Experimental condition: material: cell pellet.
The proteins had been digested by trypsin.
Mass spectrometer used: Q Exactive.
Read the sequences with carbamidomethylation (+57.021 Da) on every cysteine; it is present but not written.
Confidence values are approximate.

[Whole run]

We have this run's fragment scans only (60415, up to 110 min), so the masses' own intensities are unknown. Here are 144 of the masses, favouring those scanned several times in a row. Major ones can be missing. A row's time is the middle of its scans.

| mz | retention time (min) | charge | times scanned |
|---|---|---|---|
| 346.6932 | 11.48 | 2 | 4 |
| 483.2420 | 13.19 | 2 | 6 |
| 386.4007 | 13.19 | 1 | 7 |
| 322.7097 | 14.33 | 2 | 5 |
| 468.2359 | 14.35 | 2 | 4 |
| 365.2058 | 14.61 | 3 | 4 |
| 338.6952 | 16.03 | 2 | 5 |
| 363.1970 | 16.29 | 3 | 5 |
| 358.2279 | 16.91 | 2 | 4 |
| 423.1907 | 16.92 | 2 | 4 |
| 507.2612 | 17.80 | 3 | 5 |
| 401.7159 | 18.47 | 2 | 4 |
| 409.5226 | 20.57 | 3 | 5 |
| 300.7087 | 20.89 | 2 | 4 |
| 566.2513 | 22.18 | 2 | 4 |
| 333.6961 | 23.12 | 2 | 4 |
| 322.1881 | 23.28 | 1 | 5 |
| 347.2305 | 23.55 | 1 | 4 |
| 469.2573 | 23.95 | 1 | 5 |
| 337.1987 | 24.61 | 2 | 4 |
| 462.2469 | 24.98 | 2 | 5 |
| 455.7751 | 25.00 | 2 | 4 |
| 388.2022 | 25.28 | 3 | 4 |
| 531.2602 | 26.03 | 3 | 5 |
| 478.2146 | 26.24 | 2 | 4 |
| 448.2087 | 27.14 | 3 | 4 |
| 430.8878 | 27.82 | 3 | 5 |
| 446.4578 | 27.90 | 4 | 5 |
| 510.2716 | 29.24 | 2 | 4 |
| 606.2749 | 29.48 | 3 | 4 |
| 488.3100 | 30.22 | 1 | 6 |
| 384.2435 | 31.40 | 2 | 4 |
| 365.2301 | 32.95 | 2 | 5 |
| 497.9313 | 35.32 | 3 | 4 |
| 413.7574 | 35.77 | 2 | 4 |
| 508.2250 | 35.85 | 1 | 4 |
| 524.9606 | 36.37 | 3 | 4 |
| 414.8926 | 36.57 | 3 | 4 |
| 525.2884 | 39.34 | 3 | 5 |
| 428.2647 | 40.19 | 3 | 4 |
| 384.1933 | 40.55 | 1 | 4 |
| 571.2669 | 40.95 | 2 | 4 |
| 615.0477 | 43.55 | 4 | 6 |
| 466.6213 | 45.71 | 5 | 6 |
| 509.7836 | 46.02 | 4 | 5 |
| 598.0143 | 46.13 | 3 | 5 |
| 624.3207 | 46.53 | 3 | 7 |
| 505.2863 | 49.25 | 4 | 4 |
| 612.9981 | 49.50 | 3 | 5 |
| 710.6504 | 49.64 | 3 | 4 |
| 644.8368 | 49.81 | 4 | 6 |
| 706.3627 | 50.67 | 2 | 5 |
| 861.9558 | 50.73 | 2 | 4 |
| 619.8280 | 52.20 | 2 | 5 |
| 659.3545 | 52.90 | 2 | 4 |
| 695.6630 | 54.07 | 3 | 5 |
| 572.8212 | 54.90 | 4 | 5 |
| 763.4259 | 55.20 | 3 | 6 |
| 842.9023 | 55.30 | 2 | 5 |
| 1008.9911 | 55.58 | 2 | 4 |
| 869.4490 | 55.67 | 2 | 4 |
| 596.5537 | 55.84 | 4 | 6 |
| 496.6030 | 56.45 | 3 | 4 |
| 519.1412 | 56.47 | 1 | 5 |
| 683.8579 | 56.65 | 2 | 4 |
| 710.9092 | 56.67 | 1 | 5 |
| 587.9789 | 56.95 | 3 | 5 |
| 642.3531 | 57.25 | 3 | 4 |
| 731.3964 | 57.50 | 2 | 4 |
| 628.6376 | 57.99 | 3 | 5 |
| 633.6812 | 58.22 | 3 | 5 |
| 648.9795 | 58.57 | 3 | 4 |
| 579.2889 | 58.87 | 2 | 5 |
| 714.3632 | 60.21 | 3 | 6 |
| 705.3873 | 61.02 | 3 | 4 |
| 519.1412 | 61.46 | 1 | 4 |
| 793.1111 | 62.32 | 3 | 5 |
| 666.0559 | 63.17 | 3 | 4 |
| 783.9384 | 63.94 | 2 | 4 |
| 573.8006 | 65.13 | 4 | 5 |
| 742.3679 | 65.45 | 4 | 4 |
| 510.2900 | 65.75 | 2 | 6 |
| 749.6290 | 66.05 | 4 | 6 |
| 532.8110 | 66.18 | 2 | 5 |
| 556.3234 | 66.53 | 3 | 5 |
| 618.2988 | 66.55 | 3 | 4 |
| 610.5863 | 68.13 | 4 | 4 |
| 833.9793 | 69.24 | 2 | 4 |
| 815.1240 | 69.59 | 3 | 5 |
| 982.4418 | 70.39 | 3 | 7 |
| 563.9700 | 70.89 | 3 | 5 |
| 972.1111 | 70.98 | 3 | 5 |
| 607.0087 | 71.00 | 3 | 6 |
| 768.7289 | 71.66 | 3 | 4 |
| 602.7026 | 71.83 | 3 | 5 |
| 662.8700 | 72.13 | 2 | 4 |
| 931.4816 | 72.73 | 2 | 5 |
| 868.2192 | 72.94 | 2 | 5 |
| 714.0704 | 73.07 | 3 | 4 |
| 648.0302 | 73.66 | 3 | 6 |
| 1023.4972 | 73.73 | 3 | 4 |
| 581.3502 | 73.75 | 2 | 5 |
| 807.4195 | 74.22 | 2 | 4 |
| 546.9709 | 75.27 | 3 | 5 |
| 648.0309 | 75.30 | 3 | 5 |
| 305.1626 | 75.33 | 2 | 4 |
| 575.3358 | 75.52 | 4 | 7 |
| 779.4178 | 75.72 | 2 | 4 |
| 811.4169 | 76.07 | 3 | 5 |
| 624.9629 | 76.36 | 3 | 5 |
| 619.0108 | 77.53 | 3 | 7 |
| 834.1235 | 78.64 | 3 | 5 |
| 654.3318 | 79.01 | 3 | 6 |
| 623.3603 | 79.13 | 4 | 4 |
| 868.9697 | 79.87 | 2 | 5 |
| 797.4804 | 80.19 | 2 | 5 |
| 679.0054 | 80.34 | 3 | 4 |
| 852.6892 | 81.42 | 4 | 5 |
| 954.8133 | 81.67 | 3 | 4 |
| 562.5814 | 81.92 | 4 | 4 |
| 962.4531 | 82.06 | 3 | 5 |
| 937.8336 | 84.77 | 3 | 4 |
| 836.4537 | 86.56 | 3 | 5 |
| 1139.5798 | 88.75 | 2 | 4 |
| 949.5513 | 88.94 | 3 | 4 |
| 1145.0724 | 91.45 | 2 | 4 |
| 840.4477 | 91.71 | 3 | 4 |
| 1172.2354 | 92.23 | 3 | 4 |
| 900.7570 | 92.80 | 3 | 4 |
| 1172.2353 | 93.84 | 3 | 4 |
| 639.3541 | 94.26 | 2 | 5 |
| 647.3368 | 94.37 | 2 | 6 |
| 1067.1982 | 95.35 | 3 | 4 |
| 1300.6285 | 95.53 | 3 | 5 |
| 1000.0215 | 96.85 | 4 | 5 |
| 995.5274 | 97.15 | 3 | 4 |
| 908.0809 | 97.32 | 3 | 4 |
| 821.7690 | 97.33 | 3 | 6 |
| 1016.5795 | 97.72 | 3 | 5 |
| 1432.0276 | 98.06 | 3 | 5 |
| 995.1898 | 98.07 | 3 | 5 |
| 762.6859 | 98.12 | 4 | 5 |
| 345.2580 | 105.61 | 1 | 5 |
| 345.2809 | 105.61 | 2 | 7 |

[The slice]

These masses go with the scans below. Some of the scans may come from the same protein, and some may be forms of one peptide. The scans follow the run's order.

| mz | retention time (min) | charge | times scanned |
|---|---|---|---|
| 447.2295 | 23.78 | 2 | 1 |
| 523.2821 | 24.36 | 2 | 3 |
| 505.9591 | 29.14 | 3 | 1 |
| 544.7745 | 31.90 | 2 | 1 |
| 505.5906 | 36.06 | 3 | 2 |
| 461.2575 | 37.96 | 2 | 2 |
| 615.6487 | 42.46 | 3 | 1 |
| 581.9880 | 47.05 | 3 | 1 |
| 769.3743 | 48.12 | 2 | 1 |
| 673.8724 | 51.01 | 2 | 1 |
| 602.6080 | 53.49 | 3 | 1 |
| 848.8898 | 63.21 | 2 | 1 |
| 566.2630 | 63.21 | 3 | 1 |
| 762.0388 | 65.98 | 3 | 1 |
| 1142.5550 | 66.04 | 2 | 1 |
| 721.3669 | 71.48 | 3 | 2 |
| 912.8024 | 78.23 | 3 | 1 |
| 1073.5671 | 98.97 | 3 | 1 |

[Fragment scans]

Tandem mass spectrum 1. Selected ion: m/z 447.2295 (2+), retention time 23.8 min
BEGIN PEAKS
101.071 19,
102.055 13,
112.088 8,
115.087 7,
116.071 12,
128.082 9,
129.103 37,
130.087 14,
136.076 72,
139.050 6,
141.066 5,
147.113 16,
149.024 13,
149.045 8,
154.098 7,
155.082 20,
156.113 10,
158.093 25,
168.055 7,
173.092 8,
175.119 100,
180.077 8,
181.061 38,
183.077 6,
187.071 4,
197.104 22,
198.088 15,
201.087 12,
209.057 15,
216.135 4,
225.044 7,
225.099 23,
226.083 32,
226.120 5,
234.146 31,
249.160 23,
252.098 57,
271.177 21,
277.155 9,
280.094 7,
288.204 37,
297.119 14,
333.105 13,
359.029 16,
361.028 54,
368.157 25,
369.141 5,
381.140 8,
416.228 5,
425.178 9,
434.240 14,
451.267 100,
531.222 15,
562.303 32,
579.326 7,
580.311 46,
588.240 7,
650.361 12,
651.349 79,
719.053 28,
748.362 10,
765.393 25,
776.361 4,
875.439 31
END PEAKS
Fragment annotation: y1 +R 175.119; y2 +L 288.204; y3 +Y 451.267; y4 +E 580.311; y5 +A 651.349; y6 +N 765.393; y1-NH3 158.093; y2-NH3 271.177; y3-NH3 434.240; y4-H2O 562.303; y6-NH3 748.362; b2-H2O 225.099; b2-NH3 226.083; b3-NH3 297.119; b4-H2O 425.178; b5-H2O 588.240; a1 101.071; internal AE-CO 173.092; internal AE-H2O 183.077; internal AE 201.087; internal YL-CO 249.160; internal YL 277.155; Imm-E 102.055; Imm-R-NH3 112.088; Imm-Y 136.076
Proposed sequence: QNAEYLR
Estimated probability: 0.99

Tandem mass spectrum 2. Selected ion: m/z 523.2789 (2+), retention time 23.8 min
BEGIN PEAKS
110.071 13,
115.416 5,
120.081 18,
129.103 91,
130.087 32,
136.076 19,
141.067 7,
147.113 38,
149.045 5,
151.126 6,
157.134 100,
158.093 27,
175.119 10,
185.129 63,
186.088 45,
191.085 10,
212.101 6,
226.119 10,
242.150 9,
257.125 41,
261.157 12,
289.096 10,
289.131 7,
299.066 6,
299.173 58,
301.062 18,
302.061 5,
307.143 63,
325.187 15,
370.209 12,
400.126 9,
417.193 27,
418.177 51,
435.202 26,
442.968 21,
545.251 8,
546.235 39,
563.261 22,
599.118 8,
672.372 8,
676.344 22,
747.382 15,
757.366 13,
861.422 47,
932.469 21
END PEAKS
Fragment annotation: y1 +K 147.113; y2 +C 307.143; y3 +Q 435.202; y4 +Q 563.261; y5 +L 676.344; y6 +A 747.382; y7 +N 861.422; y8 +A 932.469; b2 +IA 185.129; b3 +N 299.173; b4 +A 370.209; y1-H2O 129.103; y1-NH3 130.087; y2-H2O 289.131; y3-H2O 417.193; y3-NH3 418.177; y4-H2O 545.251; y4-NH3 546.235; a2 157.134; internal AN-CO 158.093; internal AN 186.088; internal LQ 242.150; internal QQ 257.125; internal QC 289.096
Proposed sequence: IANALQQCK
Estimated probability: 0.99

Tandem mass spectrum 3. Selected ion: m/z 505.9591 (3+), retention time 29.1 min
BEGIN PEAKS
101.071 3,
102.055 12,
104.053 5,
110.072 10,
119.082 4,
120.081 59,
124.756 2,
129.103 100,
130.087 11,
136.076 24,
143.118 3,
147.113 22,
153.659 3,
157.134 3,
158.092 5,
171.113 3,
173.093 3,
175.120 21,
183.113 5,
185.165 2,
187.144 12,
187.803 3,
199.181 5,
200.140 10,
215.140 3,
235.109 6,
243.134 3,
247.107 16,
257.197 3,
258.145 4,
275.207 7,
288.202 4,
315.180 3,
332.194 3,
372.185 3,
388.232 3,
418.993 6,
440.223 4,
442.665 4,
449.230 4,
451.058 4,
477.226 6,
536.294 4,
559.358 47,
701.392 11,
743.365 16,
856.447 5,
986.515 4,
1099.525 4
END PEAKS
Fragment annotation: none made
Proposed sequence: no reliable match

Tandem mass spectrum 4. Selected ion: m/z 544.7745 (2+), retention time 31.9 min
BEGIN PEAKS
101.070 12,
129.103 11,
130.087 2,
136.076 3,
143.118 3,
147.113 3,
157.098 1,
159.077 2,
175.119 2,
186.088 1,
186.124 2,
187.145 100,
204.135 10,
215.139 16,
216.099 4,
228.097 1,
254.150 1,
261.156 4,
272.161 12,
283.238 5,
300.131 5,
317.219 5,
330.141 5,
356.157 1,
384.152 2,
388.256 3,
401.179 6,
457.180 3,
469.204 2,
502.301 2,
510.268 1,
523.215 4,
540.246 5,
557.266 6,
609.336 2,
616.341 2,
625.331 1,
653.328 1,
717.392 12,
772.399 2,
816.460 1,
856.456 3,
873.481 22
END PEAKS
Fragment annotation: y1 +R 175.119; y4 +TYA 510.268; y5 +V 609.336; y6 +Y 772.399; b2 +SA 159.077; b3-H2O 228.097; Imm-Y 136.076
Proposed sequence: SASAYVTYAR
Estimated probability: 0.90
Probably co-isolated: TLGVTNNAIGK, charge 2, m/z 544.31; its peaks: y1 147.113; y2 204.135; b2 215.139; b3 272.161; y3 317.219; y4 388.256; y5 502.301; y6 616.341; y7 717.392; y8 816.460; y9 873.481

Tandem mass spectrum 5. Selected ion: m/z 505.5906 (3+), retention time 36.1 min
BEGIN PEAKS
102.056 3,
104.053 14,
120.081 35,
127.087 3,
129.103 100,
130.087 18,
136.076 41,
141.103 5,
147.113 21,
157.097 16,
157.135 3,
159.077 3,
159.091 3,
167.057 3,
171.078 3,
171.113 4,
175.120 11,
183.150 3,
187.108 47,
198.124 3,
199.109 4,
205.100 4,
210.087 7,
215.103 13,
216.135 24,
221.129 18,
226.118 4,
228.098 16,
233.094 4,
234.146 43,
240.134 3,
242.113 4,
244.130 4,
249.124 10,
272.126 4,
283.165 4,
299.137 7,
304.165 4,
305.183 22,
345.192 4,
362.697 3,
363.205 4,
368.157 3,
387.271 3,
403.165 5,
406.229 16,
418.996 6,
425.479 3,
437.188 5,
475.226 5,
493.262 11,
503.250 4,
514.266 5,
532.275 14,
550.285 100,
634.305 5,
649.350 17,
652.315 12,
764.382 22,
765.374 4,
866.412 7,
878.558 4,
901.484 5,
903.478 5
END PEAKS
Fragment annotation: y1 +K 147.113; y2 +S 234.146; y3 +A 305.183; y4 +T 406.229; y5 +S 493.262; y6 +G 550.285; y7 +V 649.350; y8 +D 764.382; b2 +SK 216.135; b3 +F 363.205; b6 +TMG 652.315; b8 +VD 866.412; y1-H2O 129.103; y1-NH3 130.087; y6-H2O 532.275; b2-H2O 198.124; b2-NH3 199.109; b3-H2O 345.192; b6-H2O 634.305; internal GV 157.097; internal AS 159.077; internal VD-CO 187.108; internal TM-CO 205.100; internal VD 215.103; internal FT-CO 221.129; internal VGS-H2O 226.118; internal TM 233.094; internal VGS 244.130; internal FT 249.124; internal GVD 272.126; internal MGVD 403.165; internal FTMG 437.188; Imm-M 104.053; Imm-F 120.081
Proposed sequence: SKFTMGVDVGSTASK
Estimated probability: 0.99

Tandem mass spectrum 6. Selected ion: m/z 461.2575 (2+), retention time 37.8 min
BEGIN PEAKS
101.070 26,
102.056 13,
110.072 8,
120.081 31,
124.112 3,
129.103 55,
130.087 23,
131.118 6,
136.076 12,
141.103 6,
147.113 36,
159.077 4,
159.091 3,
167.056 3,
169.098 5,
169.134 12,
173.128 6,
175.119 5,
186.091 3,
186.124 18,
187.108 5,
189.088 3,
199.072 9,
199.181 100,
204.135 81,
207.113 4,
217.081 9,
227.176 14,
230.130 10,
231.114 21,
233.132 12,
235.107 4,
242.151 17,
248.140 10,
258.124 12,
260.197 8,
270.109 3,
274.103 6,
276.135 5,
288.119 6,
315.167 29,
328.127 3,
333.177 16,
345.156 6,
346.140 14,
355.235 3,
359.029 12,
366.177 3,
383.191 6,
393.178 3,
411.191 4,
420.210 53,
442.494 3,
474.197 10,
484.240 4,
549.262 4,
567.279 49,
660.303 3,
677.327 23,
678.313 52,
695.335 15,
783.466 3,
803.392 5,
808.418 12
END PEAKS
Fragment annotation: y1 +K 147.113; y2 +G 204.135; y3 +E 333.177; y4 +S 420.210; y5 +F 567.279; y6 +Q 695.335; y7 +L 808.418; b2 +LL 227.176; b3 +Q 355.235; y1-H2O 129.103; y1-NH3 130.087; y2-H2O 186.124; y2-NH3 187.108; y3-H2O 315.167; y5-H2O 549.262; y6-H2O 677.327; y6-NH3 678.313; a2 199.181; internal SE-CO 189.088; internal SE-H2O 199.072; internal FS-CO 207.113; internal SE 217.081; internal FS 235.107; internal LQ 242.151; internal QF-CO 248.140; internal SEG 274.103; internal QF 276.135; Imm-Q 101.070; Imm-E 102.056; Imm-F 120.081
Proposed sequence: LLQFSEGK
Estimated probability: 0.99

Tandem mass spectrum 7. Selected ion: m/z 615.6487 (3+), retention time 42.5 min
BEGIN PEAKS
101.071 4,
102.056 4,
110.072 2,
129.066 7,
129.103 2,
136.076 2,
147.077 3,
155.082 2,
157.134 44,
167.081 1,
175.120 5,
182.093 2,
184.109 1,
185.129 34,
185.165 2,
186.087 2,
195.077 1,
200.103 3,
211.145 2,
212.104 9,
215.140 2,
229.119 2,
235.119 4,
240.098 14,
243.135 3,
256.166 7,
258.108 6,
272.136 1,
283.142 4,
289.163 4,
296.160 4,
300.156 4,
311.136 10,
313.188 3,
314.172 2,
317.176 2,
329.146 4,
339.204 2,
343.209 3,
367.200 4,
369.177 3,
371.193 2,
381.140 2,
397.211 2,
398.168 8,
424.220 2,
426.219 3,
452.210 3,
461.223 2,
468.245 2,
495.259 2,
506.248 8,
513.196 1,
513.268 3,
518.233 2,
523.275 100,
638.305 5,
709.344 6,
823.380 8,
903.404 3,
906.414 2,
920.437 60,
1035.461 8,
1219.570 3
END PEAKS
Fragment annotation: y1 +R 175.120; y2 +N 289.163; y3 +H 426.219; y4 +P 523.275; y5 +D 638.305; y6 +A 709.344; y7 +N 823.380; y8 +P 920.437; y9 +D 1035.461; y9^2 518.233; b2 +AL 185.129; b3 +E 314.172; b5 +QA 513.268; y2-NH3 272.136; y4-NH3 506.248; y8-NH3 903.404; y8-NH3^2 452.210; b3-H2O 296.160; b4-H2O 424.220; b5-H2O 495.259; a2 157.134; internal PN-CO 184.109; internal NA 186.087; internal QA 200.103; internal PN 212.104; internal LE-CO 215.140; internal ID 229.119; internal PH 235.119; internal EQ-H2O 240.098; internal LE 243.135; internal ALA 256.166; internal EQ 258.108; internal PNA 283.142; internal AID 300.156; internal EQA-H2O 311.136; internal QAL 313.188; internal EQA 329.146; internal LEQ 371.193; internal AIDP 397.211; internal DPNA 398.168; Imm-Q 101.071; Imm-E 102.056; Imm-H 110.072
Proposed sequence: ALEQALAIDPNADPHNR
Estimated probability: 0.99

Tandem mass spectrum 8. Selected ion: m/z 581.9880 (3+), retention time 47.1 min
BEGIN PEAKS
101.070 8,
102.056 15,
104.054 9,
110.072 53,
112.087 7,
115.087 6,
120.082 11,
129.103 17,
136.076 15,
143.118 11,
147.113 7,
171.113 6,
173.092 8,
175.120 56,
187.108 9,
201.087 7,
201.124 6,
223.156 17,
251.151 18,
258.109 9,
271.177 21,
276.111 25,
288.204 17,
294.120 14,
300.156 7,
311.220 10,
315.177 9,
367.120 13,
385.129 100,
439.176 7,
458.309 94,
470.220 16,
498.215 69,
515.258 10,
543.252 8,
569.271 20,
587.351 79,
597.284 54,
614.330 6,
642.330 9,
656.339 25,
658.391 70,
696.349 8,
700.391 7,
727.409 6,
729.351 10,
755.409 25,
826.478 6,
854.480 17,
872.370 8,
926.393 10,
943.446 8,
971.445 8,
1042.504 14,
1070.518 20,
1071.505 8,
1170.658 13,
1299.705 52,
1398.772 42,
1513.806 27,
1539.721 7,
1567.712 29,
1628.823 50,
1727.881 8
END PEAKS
Fragment annotation: y1 +K 147.113; y7 658.391; b6 656.339; b7 +V 755.409; b8 +V 854.480; a2 129.103; a7 727.409; a8 826.478; Imm-M 104.054; Imm-R-NH3 112.087
Proposed sequence: VGIRDDVVMTGGVALNK
Estimated probability: 0.90
Probably co-isolated: SCHIVVDDVEREQVAEGIIR, charge 4, m/z 581.80; its peaks: y1 175.120; y2 288.204; b3 385.129; y4 458.309; b4 498.215; y5 587.351; b5 597.284; b6 696.349; y10 1170.658; y11 1299.705; y12 1398.772; y13 1513.806; y14 1628.823

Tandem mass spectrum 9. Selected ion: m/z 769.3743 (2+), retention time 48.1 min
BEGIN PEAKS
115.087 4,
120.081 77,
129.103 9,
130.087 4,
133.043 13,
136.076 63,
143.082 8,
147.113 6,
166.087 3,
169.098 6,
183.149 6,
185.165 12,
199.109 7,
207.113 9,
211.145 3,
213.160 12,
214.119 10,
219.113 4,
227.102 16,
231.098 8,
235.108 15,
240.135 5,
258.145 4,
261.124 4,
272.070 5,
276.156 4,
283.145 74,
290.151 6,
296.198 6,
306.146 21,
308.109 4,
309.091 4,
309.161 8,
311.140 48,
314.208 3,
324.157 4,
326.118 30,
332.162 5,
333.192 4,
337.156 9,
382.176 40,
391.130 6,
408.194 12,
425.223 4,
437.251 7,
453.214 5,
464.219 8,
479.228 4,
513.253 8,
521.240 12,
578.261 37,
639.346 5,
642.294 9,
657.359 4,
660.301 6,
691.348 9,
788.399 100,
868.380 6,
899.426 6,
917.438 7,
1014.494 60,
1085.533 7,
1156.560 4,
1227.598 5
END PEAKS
Fragment annotation: y1 +K 147.113; y2 +E 276.156; y4 +GM 464.219; y5 +G 521.240; y6 +G 578.261; y7 +L 691.348; y8 +P 788.399; y9 +E 917.438; y10 +P 1014.494; y11 +A 1085.533; y12 +A 1156.560; y13 +A 1227.598; b2 +FY 311.140; b3 +A 382.176; b4 +A 453.214; y1-H2O 129.103; y1-NH3 130.087; y2-H2O 258.145; y9-H2O 899.426; a2 283.145; internal AA-CO 115.087; internal AA 143.082; internal AP 169.098; internal PL-CO 183.149; internal PE-CO 199.109; internal YA-CO 207.113; internal PL 211.145; internal AAA 214.119; internal PE 227.102; internal YA 235.108; internal AAP 240.135; internal YAA 306.146; internal PEP 324.157; internal PLGGGM 513.253; Imm-F 120.081; Imm-Y 136.076
Proposed sequence: FYAAAPEPLGGGMEK
Estimated probability: 0.99

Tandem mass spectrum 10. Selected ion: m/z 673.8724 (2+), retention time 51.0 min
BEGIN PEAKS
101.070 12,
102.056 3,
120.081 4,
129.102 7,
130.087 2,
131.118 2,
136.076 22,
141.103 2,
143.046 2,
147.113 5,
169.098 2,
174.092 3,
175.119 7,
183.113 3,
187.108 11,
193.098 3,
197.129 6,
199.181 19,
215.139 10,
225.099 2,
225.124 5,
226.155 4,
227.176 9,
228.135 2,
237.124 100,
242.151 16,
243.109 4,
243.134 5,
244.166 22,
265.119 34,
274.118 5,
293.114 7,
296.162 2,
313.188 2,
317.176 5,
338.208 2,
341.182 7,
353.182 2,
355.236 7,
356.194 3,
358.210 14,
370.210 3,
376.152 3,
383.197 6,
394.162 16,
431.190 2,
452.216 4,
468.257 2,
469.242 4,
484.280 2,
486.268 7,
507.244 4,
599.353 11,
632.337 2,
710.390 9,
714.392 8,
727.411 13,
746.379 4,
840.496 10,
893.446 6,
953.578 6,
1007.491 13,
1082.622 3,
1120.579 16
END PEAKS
Fragment annotation: y1 +K 147.113; y2 +P 244.166; y3 +N 358.210; y4 +Q 486.268; y5 +L 599.353; y6 +Q 727.411; y7 +L 840.496; y8 +L 953.578; y9 +E 1082.622; b2 +TY 265.119; b3 +E 394.162; b4 +L 507.244; y1-H2O 129.102; y1-NH3 130.087; y2-H2O 226.155; y3-NH3 341.182; y4-H2O 468.257; y4-NH3 469.242; y6-NH3 710.390; b3-H2O 376.152; a2 237.124; internal EL-CO 215.139; internal EL-H2O 225.124; internal LQ 242.151; internal QN 243.109; internal EL 243.134; internal YE 293.114; internal LLQ 355.236; internal LQN 356.194; internal QLQ 370.210; internal ELLQ 484.280; Imm-Q 101.070; Imm-E 102.056; Imm-Y 136.076
Proposed sequence: TYELLQLQNPK
Estimated probability: 0.99
Probably co-isolated: IILNFNQETVR, charge 2, m/z 673.88; its peaks: y1 175.119; b2 227.176; y5 632.337; y6 746.379; y7 893.446; y8 1007.491; y9 1120.579

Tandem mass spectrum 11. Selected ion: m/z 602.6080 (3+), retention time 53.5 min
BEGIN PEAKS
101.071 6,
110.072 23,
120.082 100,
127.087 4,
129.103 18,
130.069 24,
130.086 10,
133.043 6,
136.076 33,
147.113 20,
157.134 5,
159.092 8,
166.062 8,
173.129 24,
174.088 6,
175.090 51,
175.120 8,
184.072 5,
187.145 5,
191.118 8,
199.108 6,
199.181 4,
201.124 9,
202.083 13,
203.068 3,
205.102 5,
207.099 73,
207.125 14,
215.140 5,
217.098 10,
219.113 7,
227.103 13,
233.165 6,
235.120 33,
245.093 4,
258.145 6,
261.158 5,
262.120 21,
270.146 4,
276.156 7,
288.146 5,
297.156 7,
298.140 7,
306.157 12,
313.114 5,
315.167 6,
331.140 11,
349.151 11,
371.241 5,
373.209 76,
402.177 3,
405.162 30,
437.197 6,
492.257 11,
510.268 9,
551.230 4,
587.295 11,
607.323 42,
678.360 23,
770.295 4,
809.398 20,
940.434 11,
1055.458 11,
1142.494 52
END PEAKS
Fragment annotation: y1 +K 147.113; y2 +E 276.156; y3 +P 373.209; y4 +H 510.268; y5 +P 607.323; y6 +A 678.360; y7 +M 809.398; y8 +M 940.434; y9 +D 1055.458; y10 +S 1142.494; b5 551.230; y1-H2O 129.103; y1-NH3 130.086; y2-H2O 258.145; y2-NH3^2 130.069; y4-H2O 492.257; a2 175.090; internal SI-CO 173.129; internal NS-CO 174.088; internal NS-H2O 184.072; internal AF-CO 191.118; internal PE-CO 199.108; internal SI 201.124; internal NS 202.083; internal SD 203.068; internal PH-CO 207.125; internal AF 219.113; internal PE 227.103; internal PH 235.120; internal FN 262.120; internal NSI-H2O 297.156; internal APH 306.157; internal NSI 315.167; internal FNS-H2O 331.140; internal FNS 349.151; internal MAPH 437.197; Imm-H 110.072; Imm-F 120.082
Proposed sequence: MAFNSISDMMAPHPEK
Estimated probability: 0.99

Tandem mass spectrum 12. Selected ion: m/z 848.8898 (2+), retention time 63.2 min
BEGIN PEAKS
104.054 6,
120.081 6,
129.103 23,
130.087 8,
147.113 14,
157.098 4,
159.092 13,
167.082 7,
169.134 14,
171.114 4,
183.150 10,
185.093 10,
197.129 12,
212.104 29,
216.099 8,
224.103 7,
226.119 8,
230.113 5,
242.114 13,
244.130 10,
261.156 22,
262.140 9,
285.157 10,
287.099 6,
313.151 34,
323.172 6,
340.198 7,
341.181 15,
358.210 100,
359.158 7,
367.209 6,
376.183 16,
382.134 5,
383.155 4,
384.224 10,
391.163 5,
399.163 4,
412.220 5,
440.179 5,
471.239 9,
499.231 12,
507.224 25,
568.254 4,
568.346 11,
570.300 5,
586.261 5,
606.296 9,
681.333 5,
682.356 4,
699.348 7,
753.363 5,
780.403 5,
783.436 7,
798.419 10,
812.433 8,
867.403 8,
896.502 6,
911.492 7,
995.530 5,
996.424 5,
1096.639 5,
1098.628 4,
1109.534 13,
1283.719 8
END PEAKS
Fragment annotation: y1 +K 147.113; y2 +D 262.140; y3 +N 376.183; y4 +M 507.224; y5 +V 606.296; y6 +F 753.363; y7 +N 867.403; y9 +LE 1109.534; b2 +IG 171.114; y1-H2O 129.103; y1-NH3 130.087; y2-H2O 244.130; y3-NH3 359.158; b4-NH3 383.155; b5-NH3 440.179; internal GDN 287.099; internal ENF 391.163; Imm-M 104.054; Imm-F 120.081
Proposed sequence: IGDNGMLENFVMNDK
Estimated probability: 0.99
Probably co-isolated: VPSGAWSLITNPIPNK, charge 2, m/z 847.47; its peaks: b2 197.129; y2 261.156; b4 341.181; y3 358.210; b5 412.220; y5 568.346; y7 783.436; b8 798.419; y10 1096.639

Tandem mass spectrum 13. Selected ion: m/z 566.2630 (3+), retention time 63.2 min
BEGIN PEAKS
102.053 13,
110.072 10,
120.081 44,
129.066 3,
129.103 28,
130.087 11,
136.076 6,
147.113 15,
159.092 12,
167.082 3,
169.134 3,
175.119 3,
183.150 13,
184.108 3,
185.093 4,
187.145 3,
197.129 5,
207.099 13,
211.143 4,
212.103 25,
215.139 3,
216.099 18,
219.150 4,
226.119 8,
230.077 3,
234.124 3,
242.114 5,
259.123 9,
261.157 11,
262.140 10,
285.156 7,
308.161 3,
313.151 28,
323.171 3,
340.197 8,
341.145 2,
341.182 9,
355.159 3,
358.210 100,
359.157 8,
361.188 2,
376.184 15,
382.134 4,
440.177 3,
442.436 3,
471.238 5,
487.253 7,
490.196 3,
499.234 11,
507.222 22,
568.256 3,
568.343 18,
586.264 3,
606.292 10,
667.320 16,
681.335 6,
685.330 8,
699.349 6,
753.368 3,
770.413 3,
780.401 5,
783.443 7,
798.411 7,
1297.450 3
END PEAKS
The same neutral mass as scan 12, at another charge and at about the same time. Shared peaks include that scan's y1, y2, y3, y4, y5 and y6.
Fragment annotation: y1 +K 147.113; y2 +D 262.140; y3 +N 376.184; y4 +M 507.222; y5 +V 606.292; y6 +F 753.368; y1-H2O 129.103; y1-NH3 130.087; y3-NH3 359.157; y4-NH3 490.196; b5-NH3 440.177; internal NFV 361.188; Imm-F 120.081
Proposed sequence: IGDNGMLENFVMNDK
Estimated probability: 0.90
Probably co-isolated: VPSGAWSLITNPIPNK, charge 3, m/z 565.32; its peaks: b2 197.129; y2 261.157; b4 341.182; y3 358.210; y5 568.343; b7 685.330; y7 783.443; b8 798.411

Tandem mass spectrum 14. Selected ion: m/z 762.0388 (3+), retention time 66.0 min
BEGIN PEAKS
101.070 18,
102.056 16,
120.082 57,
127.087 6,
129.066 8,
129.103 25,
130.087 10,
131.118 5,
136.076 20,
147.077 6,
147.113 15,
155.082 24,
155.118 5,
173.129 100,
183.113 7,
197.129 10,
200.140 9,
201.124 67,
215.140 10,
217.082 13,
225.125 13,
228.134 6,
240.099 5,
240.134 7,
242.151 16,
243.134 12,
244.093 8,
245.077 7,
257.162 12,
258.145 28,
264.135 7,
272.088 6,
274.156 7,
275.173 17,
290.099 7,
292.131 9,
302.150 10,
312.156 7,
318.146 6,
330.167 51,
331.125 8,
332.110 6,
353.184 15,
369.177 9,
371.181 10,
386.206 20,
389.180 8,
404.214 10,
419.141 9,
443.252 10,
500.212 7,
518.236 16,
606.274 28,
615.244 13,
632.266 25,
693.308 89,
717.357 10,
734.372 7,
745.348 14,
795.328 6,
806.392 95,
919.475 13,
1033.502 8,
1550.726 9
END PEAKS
Fragment annotation: y1 +K 147.113; y2 +Q 275.173; y3 +E 404.214; y5 +SD 606.274; y6 +S 693.308; y7 +L 806.392; y8 +I 919.475; y14 1550.726; b2 +SL 201.124; b3 +E 330.167; b4 +L 443.252; b6 +QY 734.372; y1-H2O 129.103; y1-NH3 130.087; y2-H2O 257.162; y2-NH3 258.145; y3-H2O 386.206; b2-H2O 183.113; b3-H2O 312.156; a2 173.129; internal PG-CO 127.087; internal PG 155.082; internal NI-CO 200.140; internal LE-CO 215.140; internal SE 217.082; internal LE-H2O 225.125; internal NI 228.134; internal LQ 242.151; internal LE 243.134; internal EN 244.093; internal DE 245.077; internal QY-CO 264.135; internal SSD-H2O 272.088; internal SSD 290.099; internal QY 292.131; internal PGF 302.150; internal YPG 318.146; internal SEN 331.125; internal SDE 332.110; internal QYP 389.180; internal SSDE 419.141; internal PGFSEN 632.266; Imm-Q 101.070; Imm-E 102.056; Imm-F 120.082; Imm-Y 136.076
Proposed sequence: SLELQYPGFSENILSSDEQK
Estimated probability: 0.99

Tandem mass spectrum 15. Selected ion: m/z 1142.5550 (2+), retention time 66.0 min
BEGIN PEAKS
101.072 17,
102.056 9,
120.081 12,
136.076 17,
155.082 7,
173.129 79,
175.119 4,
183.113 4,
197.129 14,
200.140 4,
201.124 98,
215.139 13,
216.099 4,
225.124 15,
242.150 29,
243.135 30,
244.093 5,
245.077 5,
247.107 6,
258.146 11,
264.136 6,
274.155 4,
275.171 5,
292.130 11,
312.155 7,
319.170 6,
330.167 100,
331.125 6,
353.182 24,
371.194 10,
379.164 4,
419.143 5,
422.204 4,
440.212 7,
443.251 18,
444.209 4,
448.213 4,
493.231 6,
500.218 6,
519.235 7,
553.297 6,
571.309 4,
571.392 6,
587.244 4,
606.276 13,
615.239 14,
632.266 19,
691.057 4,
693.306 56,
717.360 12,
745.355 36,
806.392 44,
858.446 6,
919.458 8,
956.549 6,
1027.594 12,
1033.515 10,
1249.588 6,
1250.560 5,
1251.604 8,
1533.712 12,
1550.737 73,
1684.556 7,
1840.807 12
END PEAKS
Same neutral mass as scan 14, in a different charge state and at about the same time. Recurring here: that scan's b2, b3, b4, y2, y5, y6, y7 and y14.
Fragment annotation: y2 +QK 275.171; y4 +DE 519.235; y5 +S 606.276; y6 +S 693.306; y7 +L 806.392; y9 +NI 1033.515; y11 +SE 1249.588; y14 +PGF 1550.737; b2 +SL 201.124; b3 +E 330.167; b4 +L 443.251; b5 +Q 571.309; b11 1251.604; y2-NH3 258.146; y14-NH3 1533.712; b2-H2O 183.113; b3-H2O 312.155; b5-H2O 553.297; a2 173.129; internal PG 155.082; internal LE-CO 215.139; internal EN-CO 216.099; internal LE-H2O 225.124; internal LQ 242.150; internal LE 243.135; internal EN 244.093; internal DE 245.077; internal QY-CO 264.136; internal QY 292.130; internal SEN 331.125; internal ELQ-H2O 353.182; internal ELQ 371.194; internal SSDE 419.143; internal SENI 444.209; internal PGFSEN 632.266; Imm-Q 101.072; Imm-E 102.056; Imm-F 120.081; Imm-Y 136.076
Proposed sequence: SLELQYPGFSENILSSDEQK
Estimated probability: 0.99

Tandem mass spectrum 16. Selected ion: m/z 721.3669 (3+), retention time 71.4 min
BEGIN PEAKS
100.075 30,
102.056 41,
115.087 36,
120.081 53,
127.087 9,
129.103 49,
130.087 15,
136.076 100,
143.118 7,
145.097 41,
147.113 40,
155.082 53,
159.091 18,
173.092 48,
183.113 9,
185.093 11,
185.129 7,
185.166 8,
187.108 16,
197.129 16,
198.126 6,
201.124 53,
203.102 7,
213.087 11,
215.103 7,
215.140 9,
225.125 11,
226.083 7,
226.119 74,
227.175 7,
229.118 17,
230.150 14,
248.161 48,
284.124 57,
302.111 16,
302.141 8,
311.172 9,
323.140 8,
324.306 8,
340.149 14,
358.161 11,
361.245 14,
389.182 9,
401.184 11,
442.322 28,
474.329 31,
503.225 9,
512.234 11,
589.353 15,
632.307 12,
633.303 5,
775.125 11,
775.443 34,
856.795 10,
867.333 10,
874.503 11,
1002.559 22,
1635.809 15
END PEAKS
Fragment annotation: y1 +K 147.113; y2 +T 248.161; y3 +L 361.245; y4 +L 474.329; y5 +D 589.353; y6 +W 775.443; y7 +V 874.503; y9 +GA 1002.559; b2 +AT 173.092; y1-H2O 129.103; y1-NH3 130.087; y2-H2O 230.150; b2-H2O 155.082; b3-H2O 284.124; b5-H2O 512.234; a2 145.097; internal DP-CO 185.093; internal LT-H2O 197.129; internal PQ-CO 198.126; internal LD-CO 201.124; internal DP 213.087; internal LT 215.140; internal PQ 226.119; internal LL 227.175; internal LD 229.118; internal WD 302.111; internal ELD-H2O 340.149; internal ELD 358.161; internal PQY 389.182; internal VWD 401.184; internal PQYN 503.225; Imm-E 102.056; Imm-Y 136.076; Imm-W 159.091
Proposed sequence: ATELDPQYNQGAVWDLLTK
Estimated probability: 0.99

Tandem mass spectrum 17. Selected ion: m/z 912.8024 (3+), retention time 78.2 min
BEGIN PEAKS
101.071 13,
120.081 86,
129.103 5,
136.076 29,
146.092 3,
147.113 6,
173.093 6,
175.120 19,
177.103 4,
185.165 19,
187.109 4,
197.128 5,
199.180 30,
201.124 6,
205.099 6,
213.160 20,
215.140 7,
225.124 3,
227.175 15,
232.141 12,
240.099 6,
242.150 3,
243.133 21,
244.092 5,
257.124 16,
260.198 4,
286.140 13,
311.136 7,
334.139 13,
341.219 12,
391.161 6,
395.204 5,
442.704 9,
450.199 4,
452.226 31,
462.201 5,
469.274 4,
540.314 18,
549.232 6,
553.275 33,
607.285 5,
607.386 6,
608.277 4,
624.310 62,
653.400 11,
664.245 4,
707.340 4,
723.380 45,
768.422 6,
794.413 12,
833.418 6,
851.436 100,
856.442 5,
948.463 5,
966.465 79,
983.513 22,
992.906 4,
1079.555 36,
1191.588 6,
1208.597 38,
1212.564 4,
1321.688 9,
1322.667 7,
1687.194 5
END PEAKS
Fragment annotation: y1 +R 175.120; y2 +G 232.141; y3 +Y 395.204; y4 +G 452.226; y5 +T 553.275; y6 +A 624.310; y7 +V 723.380; y8 +A 794.413; y9 +G 851.436; y10 +D 966.465; y11 +L 1079.555; y12 +E 1208.597; y13 +L 1321.688; b2 +VI 213.160; b3 +Q 341.219; b4 +Q 469.274; b5 +A 540.314; b6 +L 653.400; b7 +D 768.422; b10 +SAG 983.513; y6-NH3 607.285; y9-H2O 833.418; y10-H2O 948.463; a2 185.165; internal AT 173.093; internal GF-CO 177.103; internal GF 205.099; internal LE-CO 215.140; internal LE-H2O 225.124; internal IQ 242.150; internal LE 243.133; internal DGA 244.092; internal QQ 257.124; internal ADV 286.140; internal FAD 334.139; internal GFAD 391.161; Imm-Q 101.071; Imm-F 120.081; Imm-Y 136.076
Proposed sequence: VIQQALDSAGFADVLELDGAVATGYGR
Estimated probability: 0.99

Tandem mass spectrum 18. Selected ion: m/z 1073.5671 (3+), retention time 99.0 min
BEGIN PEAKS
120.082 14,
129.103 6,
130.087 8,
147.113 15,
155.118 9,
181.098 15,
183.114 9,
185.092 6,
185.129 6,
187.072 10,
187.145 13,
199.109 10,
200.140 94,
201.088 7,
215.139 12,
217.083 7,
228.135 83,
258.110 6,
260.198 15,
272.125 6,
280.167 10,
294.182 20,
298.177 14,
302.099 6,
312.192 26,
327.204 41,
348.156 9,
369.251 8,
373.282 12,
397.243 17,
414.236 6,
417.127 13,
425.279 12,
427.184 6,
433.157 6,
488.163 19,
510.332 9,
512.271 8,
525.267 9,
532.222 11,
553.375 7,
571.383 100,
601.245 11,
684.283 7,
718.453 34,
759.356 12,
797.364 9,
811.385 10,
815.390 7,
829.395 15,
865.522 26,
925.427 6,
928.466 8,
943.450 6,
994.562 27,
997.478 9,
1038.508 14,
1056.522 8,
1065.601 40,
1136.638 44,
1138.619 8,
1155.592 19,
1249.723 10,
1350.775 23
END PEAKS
Fragment annotation: y1 +K 147.113; y2 +L 260.198; y3 +L 373.282; y3^2 187.145; y5 +PT 571.383; y6 +F 718.453; y7 +F 865.522; y8 +E 994.562; y9 +A 1065.601; y10 +A 1136.638; y11 +L 1249.723; y12 +T 1350.775; y21^2 1138.619; b2 +NI 228.135; b3 +V 327.204; b4 +S 414.236; b7 +ETD 759.356; b10 +PSL 1056.522; b11 +V 1155.592; y1-H2O 129.103; y1-NH3 130.087; y5-H2O 553.375; b5-H2O 525.267; b9-H2O 925.427; b10-H2O 1038.508; a2 200.140; internal PT-H2O 181.098; internal PS 185.092; internal IA 185.129; internal GE 187.072; internal PT 199.109; internal AE 201.088; internal IT 215.139; internal SE 217.083; internal AGE 258.110; internal AAE 272.125; internal PSL-H2O 280.167; internal PTL-H2O 294.182; internal PSL 298.177; internal GED 302.099; internal PTL 312.192; internal AEF 348.156; internal PSLV 397.243; internal GEDD 417.127; internal PTLL 425.279; internal SETD 433.157; internal PSLVI 510.332; Imm-F 120.082
Proposed sequence: NIVSETDPSLVIAGEDDITLAAEFFPTLLK
Estimated probability: 0.99

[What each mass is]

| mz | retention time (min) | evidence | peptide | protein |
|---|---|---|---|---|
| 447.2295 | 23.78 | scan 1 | QNAEYLR | Lipoprotein (A0A0B7GTN9) |
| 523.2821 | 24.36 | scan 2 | IANALQQCK | Lipoprotein (A0A0B7GTN9) |
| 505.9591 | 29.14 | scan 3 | not assigned | - |
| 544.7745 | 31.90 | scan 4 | SASAYVTYAR | Lipoprotein (A0A0B7GTN9) |
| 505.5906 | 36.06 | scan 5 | SKFTMGVDVGSTASK | fldI |
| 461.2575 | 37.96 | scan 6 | LLQFSEGK | Lipoprotein (A0A0B7GTN9) |
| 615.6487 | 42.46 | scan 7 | ALEQALAIDPNADPHNR | Lipoprotein (A0A0B7GTN9) |
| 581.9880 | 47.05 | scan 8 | VGIRDDVVMTGGVALNK | fldI |
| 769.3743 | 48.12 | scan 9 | FYAAAPEPLGGGMEK | Lipoprotein (A0A0B7GTN9) |
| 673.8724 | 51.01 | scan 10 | TYELLQLQNPK | Lipoprotein (A0A0B7GTN9) |
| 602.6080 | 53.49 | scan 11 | MAFNSISDMMAPHPEK | Lipoprotein (A0A0B7GTN9) |
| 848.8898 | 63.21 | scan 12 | IGDNGMLENFVMNDK | fldI |
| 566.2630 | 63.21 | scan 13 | IGDNGMLENFVMNDK | fldI |
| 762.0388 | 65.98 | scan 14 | SLELQYPGFSENILSSDEQK | Lipoprotein (A0A0B7GTN9) |
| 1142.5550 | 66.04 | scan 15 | SLELQYPGFSENILSSDEQK | Lipoprotein (A0A0B7GTN9) |
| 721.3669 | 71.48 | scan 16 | ATELDPQYNQGAVWDLLTK | Lipoprotein (A0A0B7GTN9) |
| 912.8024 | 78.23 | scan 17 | VIQQALDSAGFADVLELDGAVATGYGR | fldI |
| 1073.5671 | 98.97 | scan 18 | NIVSETDPSLVIAGEDDITLAAEFFPTLLK | Lipoprotein (A0A0B7GTN9) |

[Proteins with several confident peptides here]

- Scans 1, 2, 4, 6, 7, 9, 10, 11, 14, 15, 16 and 18: 11 peptides of Lipoprotein (FUT82_07175, A0A0B7GTN9, Treponema phagedenis). These scans cover residues 22-37, 40-80, 115-121, 136-164, 205-238, 246-263 and 278-294 of its 317 residues.
- Scans 5, 8, 12, 13 and 17: 4 peptides of R-phenyllactate dehydratase activator (fldI, A0A0B7GUQ8, Treponema phagedenis). These scans cover residues 2-16, 44-70, 113-127 and 207-223 of its 264 residues.